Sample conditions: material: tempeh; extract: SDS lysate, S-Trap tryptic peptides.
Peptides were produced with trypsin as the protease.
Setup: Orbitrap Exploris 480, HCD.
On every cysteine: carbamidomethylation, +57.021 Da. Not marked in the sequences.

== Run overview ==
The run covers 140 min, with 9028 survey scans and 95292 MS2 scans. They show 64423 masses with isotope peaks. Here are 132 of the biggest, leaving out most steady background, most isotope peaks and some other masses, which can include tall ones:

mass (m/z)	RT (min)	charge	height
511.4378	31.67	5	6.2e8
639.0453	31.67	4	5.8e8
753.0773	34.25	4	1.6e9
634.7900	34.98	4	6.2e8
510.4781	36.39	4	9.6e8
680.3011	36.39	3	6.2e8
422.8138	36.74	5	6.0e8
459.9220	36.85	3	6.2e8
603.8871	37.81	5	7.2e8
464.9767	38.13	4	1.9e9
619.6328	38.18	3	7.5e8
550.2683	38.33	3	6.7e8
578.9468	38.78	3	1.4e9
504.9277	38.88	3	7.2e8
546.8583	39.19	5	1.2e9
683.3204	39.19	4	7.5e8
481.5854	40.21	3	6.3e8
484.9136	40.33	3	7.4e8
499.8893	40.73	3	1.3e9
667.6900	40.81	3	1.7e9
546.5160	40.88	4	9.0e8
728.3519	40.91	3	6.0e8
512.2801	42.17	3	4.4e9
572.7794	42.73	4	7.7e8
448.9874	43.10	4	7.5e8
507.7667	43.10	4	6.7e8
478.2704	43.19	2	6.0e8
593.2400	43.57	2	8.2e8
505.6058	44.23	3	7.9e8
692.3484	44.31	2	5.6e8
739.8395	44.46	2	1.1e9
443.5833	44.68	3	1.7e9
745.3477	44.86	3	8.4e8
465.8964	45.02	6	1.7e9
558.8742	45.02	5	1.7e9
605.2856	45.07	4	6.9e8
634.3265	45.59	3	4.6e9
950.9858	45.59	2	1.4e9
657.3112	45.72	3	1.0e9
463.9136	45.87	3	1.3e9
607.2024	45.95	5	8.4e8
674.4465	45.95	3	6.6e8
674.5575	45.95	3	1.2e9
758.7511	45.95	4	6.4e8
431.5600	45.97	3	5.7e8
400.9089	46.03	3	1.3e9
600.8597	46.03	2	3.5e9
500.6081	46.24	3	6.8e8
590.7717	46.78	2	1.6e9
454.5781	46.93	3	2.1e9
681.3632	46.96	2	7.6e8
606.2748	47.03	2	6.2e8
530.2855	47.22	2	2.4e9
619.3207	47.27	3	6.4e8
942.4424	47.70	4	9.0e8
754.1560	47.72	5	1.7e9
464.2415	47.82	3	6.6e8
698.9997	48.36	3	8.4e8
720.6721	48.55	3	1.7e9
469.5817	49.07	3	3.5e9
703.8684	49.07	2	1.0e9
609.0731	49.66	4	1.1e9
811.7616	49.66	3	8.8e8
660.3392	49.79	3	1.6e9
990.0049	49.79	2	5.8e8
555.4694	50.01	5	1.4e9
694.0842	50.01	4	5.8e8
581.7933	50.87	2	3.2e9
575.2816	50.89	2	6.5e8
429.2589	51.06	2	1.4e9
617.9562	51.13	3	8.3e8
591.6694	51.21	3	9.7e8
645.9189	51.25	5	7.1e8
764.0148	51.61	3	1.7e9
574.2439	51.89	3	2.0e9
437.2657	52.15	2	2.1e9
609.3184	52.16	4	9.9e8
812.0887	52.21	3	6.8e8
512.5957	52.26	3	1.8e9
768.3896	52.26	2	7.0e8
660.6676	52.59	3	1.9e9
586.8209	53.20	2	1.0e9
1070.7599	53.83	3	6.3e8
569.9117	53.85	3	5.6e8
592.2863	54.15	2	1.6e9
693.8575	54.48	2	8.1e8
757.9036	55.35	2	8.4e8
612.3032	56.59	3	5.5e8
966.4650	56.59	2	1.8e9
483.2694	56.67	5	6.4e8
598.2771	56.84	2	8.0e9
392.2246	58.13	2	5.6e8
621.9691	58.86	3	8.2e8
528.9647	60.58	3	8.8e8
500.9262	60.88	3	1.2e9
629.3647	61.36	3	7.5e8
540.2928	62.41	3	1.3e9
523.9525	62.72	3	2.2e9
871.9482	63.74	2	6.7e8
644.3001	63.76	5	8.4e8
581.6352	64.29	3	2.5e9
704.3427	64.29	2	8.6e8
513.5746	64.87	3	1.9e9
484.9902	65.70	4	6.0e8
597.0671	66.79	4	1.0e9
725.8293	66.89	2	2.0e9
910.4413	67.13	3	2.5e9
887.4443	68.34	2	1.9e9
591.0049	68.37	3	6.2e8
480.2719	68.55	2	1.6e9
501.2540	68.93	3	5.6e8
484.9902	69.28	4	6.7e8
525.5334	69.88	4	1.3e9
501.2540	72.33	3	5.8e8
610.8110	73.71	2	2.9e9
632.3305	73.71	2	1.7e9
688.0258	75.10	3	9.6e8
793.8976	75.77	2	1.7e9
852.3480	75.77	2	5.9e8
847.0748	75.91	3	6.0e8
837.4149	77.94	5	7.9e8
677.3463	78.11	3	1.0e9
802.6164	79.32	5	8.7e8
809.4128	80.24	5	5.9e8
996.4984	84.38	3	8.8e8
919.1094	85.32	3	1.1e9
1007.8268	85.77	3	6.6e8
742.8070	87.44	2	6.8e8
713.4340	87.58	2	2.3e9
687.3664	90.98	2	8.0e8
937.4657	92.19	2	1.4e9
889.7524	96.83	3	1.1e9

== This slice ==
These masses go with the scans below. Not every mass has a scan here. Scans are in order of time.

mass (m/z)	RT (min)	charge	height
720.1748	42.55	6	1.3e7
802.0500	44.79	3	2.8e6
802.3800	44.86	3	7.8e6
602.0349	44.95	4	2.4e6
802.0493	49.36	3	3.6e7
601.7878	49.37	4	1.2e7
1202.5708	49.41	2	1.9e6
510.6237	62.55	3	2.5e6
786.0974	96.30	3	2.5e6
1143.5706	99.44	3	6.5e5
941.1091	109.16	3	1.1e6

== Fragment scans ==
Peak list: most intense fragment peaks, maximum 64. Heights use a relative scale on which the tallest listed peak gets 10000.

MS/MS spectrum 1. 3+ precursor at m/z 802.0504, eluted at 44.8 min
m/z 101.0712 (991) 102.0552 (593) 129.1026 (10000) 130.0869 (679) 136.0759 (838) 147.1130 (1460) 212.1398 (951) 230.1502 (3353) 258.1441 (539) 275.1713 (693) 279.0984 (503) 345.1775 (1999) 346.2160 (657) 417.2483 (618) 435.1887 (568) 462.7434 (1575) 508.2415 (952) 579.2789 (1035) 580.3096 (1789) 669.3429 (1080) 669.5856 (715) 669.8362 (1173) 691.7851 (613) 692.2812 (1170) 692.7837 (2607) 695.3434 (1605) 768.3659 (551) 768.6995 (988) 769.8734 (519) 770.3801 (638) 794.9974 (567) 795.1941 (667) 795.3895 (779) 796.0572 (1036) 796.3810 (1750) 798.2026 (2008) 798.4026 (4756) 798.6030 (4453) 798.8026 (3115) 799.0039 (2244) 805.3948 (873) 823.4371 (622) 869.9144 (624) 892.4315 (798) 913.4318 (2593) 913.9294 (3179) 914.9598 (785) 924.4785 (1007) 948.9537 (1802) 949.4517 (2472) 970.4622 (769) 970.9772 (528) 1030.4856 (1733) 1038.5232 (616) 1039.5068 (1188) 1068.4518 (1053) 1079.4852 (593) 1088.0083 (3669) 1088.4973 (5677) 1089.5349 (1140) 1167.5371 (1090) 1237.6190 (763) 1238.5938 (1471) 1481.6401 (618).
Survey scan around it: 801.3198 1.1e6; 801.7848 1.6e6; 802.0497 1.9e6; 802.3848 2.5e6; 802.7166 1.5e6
What it could be: {"TKDYASEASDVAQNTKDYAAQK": 0.99}
What each peak is:
mz,ion
129.1026,y1-H2O+
1088.0083,y20++
230.1502,b2+
913.9294,y17++ iso1
913.4318,y17++
949.4517,y18++ iso1
345.1775,b3+
948.9537,y18++
580.3096,y5+
796.3810,precursor-NH3+++
1030.4856,y19++
695.3434,y6+
462.7434,y8++
147.1130,y1+
1068.4518,b10+
579.2789,b5+
924.4785,y8+
101.0712,immonium Q
768.6995,y21+++ iso1
508.2415,b4+
212.1398,b2-H2O+
805.3948,y15++
136.0759,immonium Y
1237.6190,y11+
275.1713,y2+
130.0869,y1-NH3+
770.3801,y14++ iso1
869.9144,y16++
823.4371,y7+
417.2483,y4+
1038.5232,y9+
102.0552,immonium E
1079.4852,y20-NH3++
768.3659,y21+++
258.1441,y2-NH3+
769.8734,y14++

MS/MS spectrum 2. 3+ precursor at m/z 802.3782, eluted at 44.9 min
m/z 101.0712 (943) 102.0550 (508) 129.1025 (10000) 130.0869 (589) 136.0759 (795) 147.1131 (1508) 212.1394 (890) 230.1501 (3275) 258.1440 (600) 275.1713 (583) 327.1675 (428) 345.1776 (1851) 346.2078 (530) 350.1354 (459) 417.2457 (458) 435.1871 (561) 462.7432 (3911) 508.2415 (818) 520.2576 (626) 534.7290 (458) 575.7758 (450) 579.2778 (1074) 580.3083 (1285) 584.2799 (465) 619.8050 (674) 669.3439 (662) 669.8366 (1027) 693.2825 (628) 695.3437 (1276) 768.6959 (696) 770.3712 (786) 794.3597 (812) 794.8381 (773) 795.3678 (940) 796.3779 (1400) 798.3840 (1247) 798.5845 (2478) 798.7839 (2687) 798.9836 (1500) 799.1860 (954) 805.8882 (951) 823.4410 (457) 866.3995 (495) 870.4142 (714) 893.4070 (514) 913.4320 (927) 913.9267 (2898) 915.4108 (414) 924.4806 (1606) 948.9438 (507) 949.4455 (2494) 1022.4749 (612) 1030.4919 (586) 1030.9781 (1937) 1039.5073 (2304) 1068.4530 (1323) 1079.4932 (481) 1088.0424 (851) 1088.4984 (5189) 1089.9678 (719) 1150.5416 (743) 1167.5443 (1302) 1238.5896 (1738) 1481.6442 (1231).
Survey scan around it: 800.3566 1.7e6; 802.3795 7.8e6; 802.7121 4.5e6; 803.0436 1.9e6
Against scan 1, the neutral mass is about 0.98 Da heavier. The peaks in common include that scan's y1+, y2+, y4+, y5+, y6+, y7+, y8+ and y8++. Shifted by that mass, divided by the ion's charge: that scan's y9+ to 1039.5073, y11+ to 1238.5896, y14++ to 770.3712, y15++ to 805.8882, y16++ to 870.4142.
What it could be: {"TKDYASEASDVAQN[+0.9840]TKDYAAQK": 0.99}
What each peak is:
mz,ion
129.1025,y1-H2O+
1088.4984,y20++
462.7432,y8++
230.1501,b2+
913.9267,y17++
949.4455,y18++
1039.5073,y9+
1030.9781,y19++
345.1776,b3+
1238.5896,y11+
924.4806,y8+
147.1131,y1+
796.3779,precursor-H2O+++
1068.4530,b10+
580.3083,y5+
695.3437,y6+
1481.6442,b14+
579.2778,b5+
805.8882,y15++
101.0712,immonium Q
212.1394,b2-H2O+
508.2415,b4+
136.0759,immonium Y
770.3712,y14++
1150.5416,y10-NH3+
870.4142,y16++
768.6959,y21+++
619.8050,y11++
669.3439,y12++
520.2576,y9++
1022.4749,y9-NH3+
258.1440,y2-NH3+
130.0869,y1-NH3+
275.1713,y2+
346.2078,y3+
102.0550,immonium E
866.3995,b8+
1079.4932,y20-H2O++
584.2799,y10++
350.1354,int DYA
417.2457,y4+
534.7290,b10++
823.4410,y7+
575.7758,y10-NH3++
327.1675,b3-H2O+

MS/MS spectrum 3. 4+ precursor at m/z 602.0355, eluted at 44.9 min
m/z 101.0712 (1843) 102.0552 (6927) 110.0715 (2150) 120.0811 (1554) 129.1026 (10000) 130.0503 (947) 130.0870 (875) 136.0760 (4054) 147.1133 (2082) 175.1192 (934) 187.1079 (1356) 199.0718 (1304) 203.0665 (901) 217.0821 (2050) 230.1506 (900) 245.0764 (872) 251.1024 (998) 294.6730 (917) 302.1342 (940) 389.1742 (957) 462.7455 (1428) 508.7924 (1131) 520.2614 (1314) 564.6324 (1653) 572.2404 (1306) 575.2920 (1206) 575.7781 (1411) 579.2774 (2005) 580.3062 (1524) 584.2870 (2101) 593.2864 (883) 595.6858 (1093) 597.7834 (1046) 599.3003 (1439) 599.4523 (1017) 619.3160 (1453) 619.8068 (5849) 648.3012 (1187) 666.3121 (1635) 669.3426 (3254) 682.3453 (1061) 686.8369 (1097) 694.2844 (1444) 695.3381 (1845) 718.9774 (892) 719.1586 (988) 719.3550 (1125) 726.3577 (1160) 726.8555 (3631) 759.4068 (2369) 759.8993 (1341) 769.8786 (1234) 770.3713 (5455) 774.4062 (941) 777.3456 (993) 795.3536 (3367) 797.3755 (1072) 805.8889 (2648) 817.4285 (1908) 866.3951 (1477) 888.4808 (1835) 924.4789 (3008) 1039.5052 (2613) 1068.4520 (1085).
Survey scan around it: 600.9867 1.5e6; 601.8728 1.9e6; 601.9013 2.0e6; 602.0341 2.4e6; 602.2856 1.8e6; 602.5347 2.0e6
The same neutral mass as scan 2, in a different charge state and at about the same time. Recurring here: that scan's y8++, y9+, y9++, y10++, y11++, y12++, y14++ and y15++.
What it could be: {"TKDYASEASDVAQN[+0.9840]TKDYAAQK": 0.99}
What each peak is:
mz,ion
129.1026,y1-H2O+
102.0552,immonium E
619.8068,y11++
770.3713,y14++
136.0760,immonium Y
726.8555,y13++
795.3536,b7+
669.3426,y12++
924.4789,y8+
805.8889,y15++
1039.5052,y9+
584.2870,y10++
147.1133,y1+
217.0821,int SE
579.2774,b5+
695.3381,y6+
101.0712,immonium Q
666.3121,b6+
580.3062,y5+
866.3951,b8+
462.7455,y8++
575.7781,y10-NH3++
520.2614,y9++
199.0718,int SE-H2O
648.3012,b6-H2O+
1068.4520,b10+
797.3755,y15-NH3++
597.7834,precursor-NH3++++
777.3456,b7-H2O+
389.1742,b7-H2O++
302.1342,int SDV
203.0665,int SD
230.1506,b2+
130.0870,y1-NH3+

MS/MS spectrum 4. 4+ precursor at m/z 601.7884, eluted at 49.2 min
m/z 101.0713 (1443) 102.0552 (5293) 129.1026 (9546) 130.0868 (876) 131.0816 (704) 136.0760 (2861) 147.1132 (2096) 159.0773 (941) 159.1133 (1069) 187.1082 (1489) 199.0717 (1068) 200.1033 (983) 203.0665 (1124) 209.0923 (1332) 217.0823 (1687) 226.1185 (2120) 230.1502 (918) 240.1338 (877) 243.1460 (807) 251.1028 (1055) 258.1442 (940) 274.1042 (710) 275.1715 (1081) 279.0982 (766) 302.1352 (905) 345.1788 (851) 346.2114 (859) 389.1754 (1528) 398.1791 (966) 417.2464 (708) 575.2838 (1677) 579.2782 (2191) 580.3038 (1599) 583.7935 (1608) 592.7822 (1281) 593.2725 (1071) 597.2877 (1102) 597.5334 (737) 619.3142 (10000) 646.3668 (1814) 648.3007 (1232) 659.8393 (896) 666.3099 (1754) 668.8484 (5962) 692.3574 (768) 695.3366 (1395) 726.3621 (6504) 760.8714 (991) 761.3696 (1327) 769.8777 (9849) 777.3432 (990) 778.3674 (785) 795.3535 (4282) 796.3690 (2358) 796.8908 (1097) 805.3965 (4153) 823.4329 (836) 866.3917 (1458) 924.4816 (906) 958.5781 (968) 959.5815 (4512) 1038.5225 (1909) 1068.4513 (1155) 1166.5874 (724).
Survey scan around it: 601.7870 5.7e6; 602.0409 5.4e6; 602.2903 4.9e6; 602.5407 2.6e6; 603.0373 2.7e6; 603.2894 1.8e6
Same neutral mass as scan 1, in a different charge state, but 4 min later. Recurring here: that scan's y2+, y4+, y6+, y7+, y8+, y9+, y14++ and y15++.
What it could be: {"TKDYASEASDVAQNTKDYAAQK": 0.99}
What each peak is:
mz,ion
619.3142,y11++
769.8777,y14++
129.1026,y1-H2O+
726.3621,y13++
668.8484,y12++
102.0552,immonium E
795.3535,b7+
805.3965,y15++
136.0760,immonium Y
579.2782,b5+
147.1132,y1+
1038.5225,y9+
666.3099,b6+
217.0823,int SE
575.2838,y10-NH3++
583.7935,y10++
389.1754,b7-H2O++
866.3917,b8+
101.0713,immonium Q
695.3366,y6+
761.3696,y14-NH3++
648.3007,b6-H2O+
1068.4513,b10+
203.0665,int SD
597.2877,precursor-H2O++++
796.8908,y15-NH3++
275.1715,y2+
199.0717,int SE-H2O
251.1028,int DY-CO
760.8714,y14-H2O++
777.3432,b7-H2O+
200.1033,int AQ
398.1791,b7++
159.0773,int AS
258.1442,y2-NH3+
230.1502,b2+
924.4816,y8+
302.1352,int SDV
659.8393,y12-H2O++
130.0868,y1-NH3+
346.2114,y3+
345.1788,b3+
823.4329,y7+
279.0982,int DY
597.5334,precursor-NH3++++
1166.5874,y10+
274.1042,int ASD
417.2464,y4+
131.0816,int AS-CO

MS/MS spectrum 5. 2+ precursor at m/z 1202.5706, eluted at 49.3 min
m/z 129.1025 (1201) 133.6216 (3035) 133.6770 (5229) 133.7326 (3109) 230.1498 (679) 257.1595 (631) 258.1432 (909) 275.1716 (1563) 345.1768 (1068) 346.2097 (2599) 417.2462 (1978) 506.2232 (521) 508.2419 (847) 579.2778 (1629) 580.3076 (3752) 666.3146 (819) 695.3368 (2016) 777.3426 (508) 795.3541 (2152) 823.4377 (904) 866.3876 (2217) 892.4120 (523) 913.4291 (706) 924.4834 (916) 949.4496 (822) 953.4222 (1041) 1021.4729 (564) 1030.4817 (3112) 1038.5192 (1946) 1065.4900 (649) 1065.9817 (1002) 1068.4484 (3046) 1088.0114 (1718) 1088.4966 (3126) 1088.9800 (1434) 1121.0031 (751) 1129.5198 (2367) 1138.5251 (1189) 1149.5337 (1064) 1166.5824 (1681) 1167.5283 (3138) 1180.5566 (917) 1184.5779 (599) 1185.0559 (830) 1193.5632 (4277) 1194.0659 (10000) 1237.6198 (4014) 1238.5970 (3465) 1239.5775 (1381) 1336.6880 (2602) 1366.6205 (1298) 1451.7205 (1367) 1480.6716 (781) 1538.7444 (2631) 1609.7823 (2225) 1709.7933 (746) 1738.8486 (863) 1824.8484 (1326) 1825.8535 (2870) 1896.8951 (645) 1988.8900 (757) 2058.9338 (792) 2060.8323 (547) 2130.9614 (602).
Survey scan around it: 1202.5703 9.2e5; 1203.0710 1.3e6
Same neutral mass as scan 4, in a different charge state and at about the same time. The peaks in common include that scan's y2+, y3+, y4+, y6+, y7+, y8+, y9+ and y10+.
What it could be: {"TKDYASEASDVAQNTKDYAAQK": 0.98}
What each peak is:
mz,ion
1194.0659,precursor-NH3++
1193.5632,precursor-H2O++
1237.6198,y11+
580.3076,y5+
1167.5283,b11+
1030.4817,y19++
1068.4484,b10+
1825.8535,y17+
1538.7444,y14+
1336.6880,y12+
346.2097,y3+
1129.5198,b21++
1609.7823,y15+
866.3876,b8+
795.3541,b7+
695.3368,y6+
417.2462,y4+
1038.5192,y9+
1088.0114,y20++
1166.5824,y10+
579.2778,b5+
275.1716,y2+
1451.7205,y13+
1824.8484,b17+
1366.6205,b13+
129.1025,y1-H2O+
345.1768,b3+
953.4222,b9+
924.4834,y8+
258.1432,y2-NH3+
823.4377,y7+
1738.8486,y16+
508.2419,b4+
666.3146,b6+
2058.9338,b19+
1480.6716,b14+
1121.0031,b21-NH3++
1709.7933,b16+
913.4291,y17++
230.1498,b2+
1065.4900,b20++
1896.8951,y18+
257.1595,y2-H2O+
777.3426,b7-H2O+

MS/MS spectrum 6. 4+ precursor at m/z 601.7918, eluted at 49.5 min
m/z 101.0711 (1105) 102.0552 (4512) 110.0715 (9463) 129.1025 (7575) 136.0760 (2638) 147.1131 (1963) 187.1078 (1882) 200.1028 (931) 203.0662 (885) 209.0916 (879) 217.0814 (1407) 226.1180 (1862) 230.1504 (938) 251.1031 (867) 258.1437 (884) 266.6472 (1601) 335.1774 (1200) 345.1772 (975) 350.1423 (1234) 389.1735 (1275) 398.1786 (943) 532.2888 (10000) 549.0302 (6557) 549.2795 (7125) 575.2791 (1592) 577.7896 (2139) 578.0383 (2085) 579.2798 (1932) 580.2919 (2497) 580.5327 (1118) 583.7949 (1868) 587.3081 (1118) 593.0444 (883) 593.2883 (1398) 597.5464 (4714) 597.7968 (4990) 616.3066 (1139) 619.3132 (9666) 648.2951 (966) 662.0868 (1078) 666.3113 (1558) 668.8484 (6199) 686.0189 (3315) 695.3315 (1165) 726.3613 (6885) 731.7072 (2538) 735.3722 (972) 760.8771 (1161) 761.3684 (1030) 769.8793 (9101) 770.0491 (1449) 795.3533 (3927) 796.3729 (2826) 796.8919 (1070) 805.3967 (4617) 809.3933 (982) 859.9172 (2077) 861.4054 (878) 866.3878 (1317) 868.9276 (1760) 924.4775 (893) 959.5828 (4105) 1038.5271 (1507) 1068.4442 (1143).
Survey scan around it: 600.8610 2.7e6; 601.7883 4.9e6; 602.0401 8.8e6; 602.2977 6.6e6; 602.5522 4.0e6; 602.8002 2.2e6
Same neutral mass as scan 1, at another charge, but 5 min later. Shared peaks include that scan's b5+, b10+, y1+, y6+, y8+, y9+, y14++ and y15++.
What it could be: {"TKDYASEASDVAQNTKDYAAQK": 0.99}
What each peak is:
mz,ion
619.3132,y11++
769.8793,y14++
129.1025,y1-H2O+
726.3613,y13++
668.8484,y12++
805.3967,y15++
102.0552,immonium E
795.3533,b7+
136.0760,immonium Y
147.1131,y1+
579.2798,b5+
583.7949,y10++
575.2791,y10-NH3++
666.3113,b6+
1038.5271,y9+
866.3878,b8+
389.1735,b7-H2O++
695.3315,y6+
760.8771,y14-H2O++
1068.4442,b10+
101.0711,immonium Q
761.3684,y14-NH3++
345.1772,b3+
648.2951,b6-H2O+
398.1786,b7++
230.1504,b2+
924.4775,y8+
258.1437,y2-NH3+
861.4054,y16-NH3++

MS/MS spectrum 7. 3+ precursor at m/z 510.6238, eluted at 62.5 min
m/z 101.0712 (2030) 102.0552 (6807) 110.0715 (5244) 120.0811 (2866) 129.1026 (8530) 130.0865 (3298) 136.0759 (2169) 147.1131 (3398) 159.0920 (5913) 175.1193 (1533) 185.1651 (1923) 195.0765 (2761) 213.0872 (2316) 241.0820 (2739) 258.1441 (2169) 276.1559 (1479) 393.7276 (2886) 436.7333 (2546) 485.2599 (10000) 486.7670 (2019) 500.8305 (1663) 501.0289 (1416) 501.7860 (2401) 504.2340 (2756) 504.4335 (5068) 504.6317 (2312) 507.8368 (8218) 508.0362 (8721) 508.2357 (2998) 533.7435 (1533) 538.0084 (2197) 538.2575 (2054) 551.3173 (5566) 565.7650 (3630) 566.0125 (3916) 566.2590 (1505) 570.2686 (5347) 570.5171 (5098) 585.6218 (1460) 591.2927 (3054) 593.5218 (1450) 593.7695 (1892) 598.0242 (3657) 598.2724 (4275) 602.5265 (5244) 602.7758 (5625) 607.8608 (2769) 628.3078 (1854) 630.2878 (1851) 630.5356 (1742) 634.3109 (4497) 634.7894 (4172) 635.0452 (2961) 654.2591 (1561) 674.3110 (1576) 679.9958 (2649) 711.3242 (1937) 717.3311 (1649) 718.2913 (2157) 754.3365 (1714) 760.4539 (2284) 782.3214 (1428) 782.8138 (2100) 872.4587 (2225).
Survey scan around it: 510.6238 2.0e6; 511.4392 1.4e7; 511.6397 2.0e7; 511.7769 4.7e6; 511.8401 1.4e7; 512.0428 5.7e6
What it could be: {"ESVIVEISKEQIR": 0.50, "other": 0.50}
What each peak is:
mz,ion
102.0552,a1+
551.3173,y9++
607.8608,y10++
501.7860,y8++
101.0712,immonium Q
175.1193,y1+

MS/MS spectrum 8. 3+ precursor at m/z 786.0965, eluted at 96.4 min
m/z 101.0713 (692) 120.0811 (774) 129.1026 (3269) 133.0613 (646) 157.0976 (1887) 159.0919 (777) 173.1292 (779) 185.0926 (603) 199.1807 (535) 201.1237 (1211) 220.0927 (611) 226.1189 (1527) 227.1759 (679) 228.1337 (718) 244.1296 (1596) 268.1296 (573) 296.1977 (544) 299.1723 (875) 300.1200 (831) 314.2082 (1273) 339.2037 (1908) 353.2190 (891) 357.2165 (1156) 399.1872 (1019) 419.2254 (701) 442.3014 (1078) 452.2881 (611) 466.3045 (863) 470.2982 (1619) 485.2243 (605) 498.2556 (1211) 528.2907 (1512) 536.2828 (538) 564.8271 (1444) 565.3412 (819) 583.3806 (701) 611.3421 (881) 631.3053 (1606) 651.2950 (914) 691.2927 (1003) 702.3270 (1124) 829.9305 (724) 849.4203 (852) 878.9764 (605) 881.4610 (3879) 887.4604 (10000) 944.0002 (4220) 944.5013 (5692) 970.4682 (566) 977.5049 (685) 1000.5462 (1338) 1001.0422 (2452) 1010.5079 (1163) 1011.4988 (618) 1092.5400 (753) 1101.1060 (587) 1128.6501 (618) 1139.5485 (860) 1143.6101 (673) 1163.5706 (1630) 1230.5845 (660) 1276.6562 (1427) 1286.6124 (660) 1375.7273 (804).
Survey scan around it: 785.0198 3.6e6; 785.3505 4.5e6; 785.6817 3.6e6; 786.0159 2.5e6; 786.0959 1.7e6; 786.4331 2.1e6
What it could be: {"GVSLLLPSDVVIADKFAPDANSK": 0.90}
What each peak is:
mz,ion
887.4604,y17++
944.5013,y18++ iso1
944.0002,y18++
129.1026,a2+
1001.0422,y19++ iso1
339.2037,b4-H2O+
157.0976,b2+
1163.5706,y11+
470.2982,b5+
631.3053,y6+
244.1296,b3+
226.1189,b3-H2O+
1276.6562,y12+
1000.5462,y19++
314.2082,int SLL
201.1237,int SL
498.2556,int PSDVV
357.2165,b4+
442.3014,a5+
399.1872,int PSDV
611.3421,int PSDVVI
849.4203,y8+
300.1200,int PSD
1375.7273,y13+
173.1292,int SL-CO
120.0811,immonium F
1092.5400,y10+
829.9305,y16-H2O++
583.3806,b6+
419.2254,y4+
977.5049,y9+
227.1759,int LL
452.2881,b5-H2O+
185.0926,int PS
296.1977,int SLL-H2O
199.1807,int LL-CO

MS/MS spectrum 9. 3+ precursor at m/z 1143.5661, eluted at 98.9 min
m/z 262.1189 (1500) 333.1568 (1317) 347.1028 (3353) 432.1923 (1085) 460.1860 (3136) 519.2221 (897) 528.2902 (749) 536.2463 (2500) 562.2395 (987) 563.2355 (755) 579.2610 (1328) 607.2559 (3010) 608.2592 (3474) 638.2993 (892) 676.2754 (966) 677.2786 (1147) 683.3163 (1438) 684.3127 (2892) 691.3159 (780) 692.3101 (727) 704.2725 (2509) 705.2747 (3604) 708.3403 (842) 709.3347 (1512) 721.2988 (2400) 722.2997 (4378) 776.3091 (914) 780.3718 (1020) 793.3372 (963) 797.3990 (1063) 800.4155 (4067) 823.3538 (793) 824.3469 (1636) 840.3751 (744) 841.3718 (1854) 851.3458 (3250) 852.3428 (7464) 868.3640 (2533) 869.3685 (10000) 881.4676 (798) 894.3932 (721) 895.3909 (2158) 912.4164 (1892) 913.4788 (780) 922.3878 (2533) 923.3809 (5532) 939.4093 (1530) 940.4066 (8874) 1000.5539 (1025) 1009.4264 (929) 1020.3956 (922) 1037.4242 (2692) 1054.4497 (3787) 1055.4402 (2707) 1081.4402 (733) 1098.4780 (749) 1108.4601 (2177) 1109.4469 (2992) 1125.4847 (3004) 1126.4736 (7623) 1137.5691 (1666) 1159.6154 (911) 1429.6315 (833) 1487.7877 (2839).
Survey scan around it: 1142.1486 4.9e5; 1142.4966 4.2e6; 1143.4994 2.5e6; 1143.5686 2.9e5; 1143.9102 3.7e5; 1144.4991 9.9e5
What it could be: no reliable match

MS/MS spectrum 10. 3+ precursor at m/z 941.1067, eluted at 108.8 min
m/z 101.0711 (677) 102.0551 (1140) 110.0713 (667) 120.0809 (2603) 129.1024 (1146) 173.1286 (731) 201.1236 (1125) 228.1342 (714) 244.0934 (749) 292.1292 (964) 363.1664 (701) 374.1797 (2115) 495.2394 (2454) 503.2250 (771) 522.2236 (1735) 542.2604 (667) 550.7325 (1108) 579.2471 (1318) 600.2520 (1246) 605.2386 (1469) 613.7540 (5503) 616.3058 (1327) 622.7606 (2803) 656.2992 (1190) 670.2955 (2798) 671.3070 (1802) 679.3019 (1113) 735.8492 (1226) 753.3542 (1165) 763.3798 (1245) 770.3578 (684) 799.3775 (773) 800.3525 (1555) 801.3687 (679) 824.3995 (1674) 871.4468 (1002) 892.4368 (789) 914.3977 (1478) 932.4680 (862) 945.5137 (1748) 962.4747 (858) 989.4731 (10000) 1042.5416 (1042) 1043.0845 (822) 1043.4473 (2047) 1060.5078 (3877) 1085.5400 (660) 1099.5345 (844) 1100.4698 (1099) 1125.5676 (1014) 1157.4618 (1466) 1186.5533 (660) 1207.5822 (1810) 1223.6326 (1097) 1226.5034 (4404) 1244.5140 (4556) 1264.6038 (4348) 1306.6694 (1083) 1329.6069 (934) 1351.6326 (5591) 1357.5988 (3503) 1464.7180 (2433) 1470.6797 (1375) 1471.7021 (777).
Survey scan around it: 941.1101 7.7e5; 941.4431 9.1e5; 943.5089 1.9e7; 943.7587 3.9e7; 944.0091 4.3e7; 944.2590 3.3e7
What it could be: {"RQQEEENEGGSILSGFAPEFLEHAF": 0.99}
What each peak is:
mz,ion
989.4731,y8+
1351.6326,y12+
613.7540,b11-H2O++
1244.5140,b11+
1226.5034,b11-H2O+
1264.6038,y11+
1060.5078,y9+
1357.5988,b12+
622.7606,b11++
670.2955,b12-H2O++
120.0809,immonium F
495.2394,y8++
1464.7180,y13+
374.1797,y3+
1043.4473,b8+
1207.5822,y10+
671.3070,b5+
522.2236,b8++
800.3525,b6+
914.3977,b7+
1470.6797,b13+
616.3058,y5+
579.2471,b10++
763.3798,y6+
735.8492,b13++
753.3542,int PEFLEH
102.0551,immonium E
201.1236,int SI
679.3019,b12++
550.7325,b9++
1100.4698,b9+
292.1292,int SGF
1329.6069,a12+
503.2250,y4+
244.0934,int EN
173.1286,int SI-CO
363.1664,int SGFA
770.3578,b14-H2O++
101.0711,immonium Q
110.0713,immonium H
542.2604,b4+

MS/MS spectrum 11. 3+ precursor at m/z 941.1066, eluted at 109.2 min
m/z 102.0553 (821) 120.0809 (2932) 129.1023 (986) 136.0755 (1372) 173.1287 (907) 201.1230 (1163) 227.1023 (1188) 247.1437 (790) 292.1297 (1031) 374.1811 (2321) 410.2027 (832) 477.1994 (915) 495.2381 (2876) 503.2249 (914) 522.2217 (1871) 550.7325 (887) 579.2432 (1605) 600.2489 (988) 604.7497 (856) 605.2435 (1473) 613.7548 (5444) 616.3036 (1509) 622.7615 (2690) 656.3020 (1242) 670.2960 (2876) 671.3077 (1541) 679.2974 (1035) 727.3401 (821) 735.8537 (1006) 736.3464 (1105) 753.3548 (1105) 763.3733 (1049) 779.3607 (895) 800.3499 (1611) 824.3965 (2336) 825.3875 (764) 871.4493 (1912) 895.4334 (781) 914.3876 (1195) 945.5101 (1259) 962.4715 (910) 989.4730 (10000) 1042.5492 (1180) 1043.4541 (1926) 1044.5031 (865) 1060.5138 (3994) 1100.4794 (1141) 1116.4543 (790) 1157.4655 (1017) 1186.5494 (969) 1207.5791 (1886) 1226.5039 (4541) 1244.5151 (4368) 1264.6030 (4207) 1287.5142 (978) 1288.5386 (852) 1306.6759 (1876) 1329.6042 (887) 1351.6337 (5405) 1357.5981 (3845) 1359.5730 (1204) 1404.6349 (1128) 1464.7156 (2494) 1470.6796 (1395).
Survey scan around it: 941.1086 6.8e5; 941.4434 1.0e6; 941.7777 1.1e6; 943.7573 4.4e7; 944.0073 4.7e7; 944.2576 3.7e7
The same precursor as scan 10 and at about the same time. Shared peaks include scan 10's y6+, y8+, y8++, y9+, y10+, y11+, y12+ and y13+.
What it could be: {"RQQEEENEGGSILSGFAPEFLEHAF": 0.99}
What each peak is:
mz,ion
989.4730,y8+
613.7548,b11-H2O++
1351.6337,y12+
1226.5039,b11-H2O+
1244.5151,b11+
1264.6030,y11+
1060.5138,y9+
1357.5981,b12+
120.0809,immonium F
495.2381,y8++
670.2960,b12-H2O++
622.7615,b11++
1464.7156,y13+
374.1811,y3+
1043.4541,b8+
1207.5791,y10+
522.2217,b8++
800.3499,b6+
579.2432,b10++
671.3077,b5+
616.3036,y5+
1470.6796,b13+
914.3876,b7+
227.1023,int PE
201.1230,int SI
1100.4794,b9+
753.3548,int PEFLEH
763.3733,y6+
679.2974,b12++
292.1297,int SGF
1157.4655,b10+
735.8537,b13++
503.2249,y4+
173.1287,int SI-CO
779.3607,b14++
1329.6042,a12+
550.7325,b9++
102.0553,immonium E
727.3401,b13-NH3++

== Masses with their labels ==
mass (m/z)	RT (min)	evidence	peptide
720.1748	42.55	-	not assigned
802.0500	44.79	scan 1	TKDYASEASDVAQNTKDYAAQK
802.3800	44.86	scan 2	TKDYASEASDVAQN[+0.9840]TKDYAAQK
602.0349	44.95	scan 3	TKDYASEASDVAQN[+0.9840]TKDYAAQK
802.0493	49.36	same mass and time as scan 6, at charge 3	TKDYASEASDVAQNTKDYAAQK
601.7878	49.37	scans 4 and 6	TKDYASEASDVAQNTKDYAAQK
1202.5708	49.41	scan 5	TKDYASEASDVAQNTKDYAAQK
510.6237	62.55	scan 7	ESVIVEISKEQIR (uncertain)
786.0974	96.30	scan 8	GVSLLLPSDVVIADKFAPDANSK
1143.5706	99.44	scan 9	not assigned
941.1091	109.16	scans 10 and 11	RQQEEENEGGSILSGFAPEFLEHAF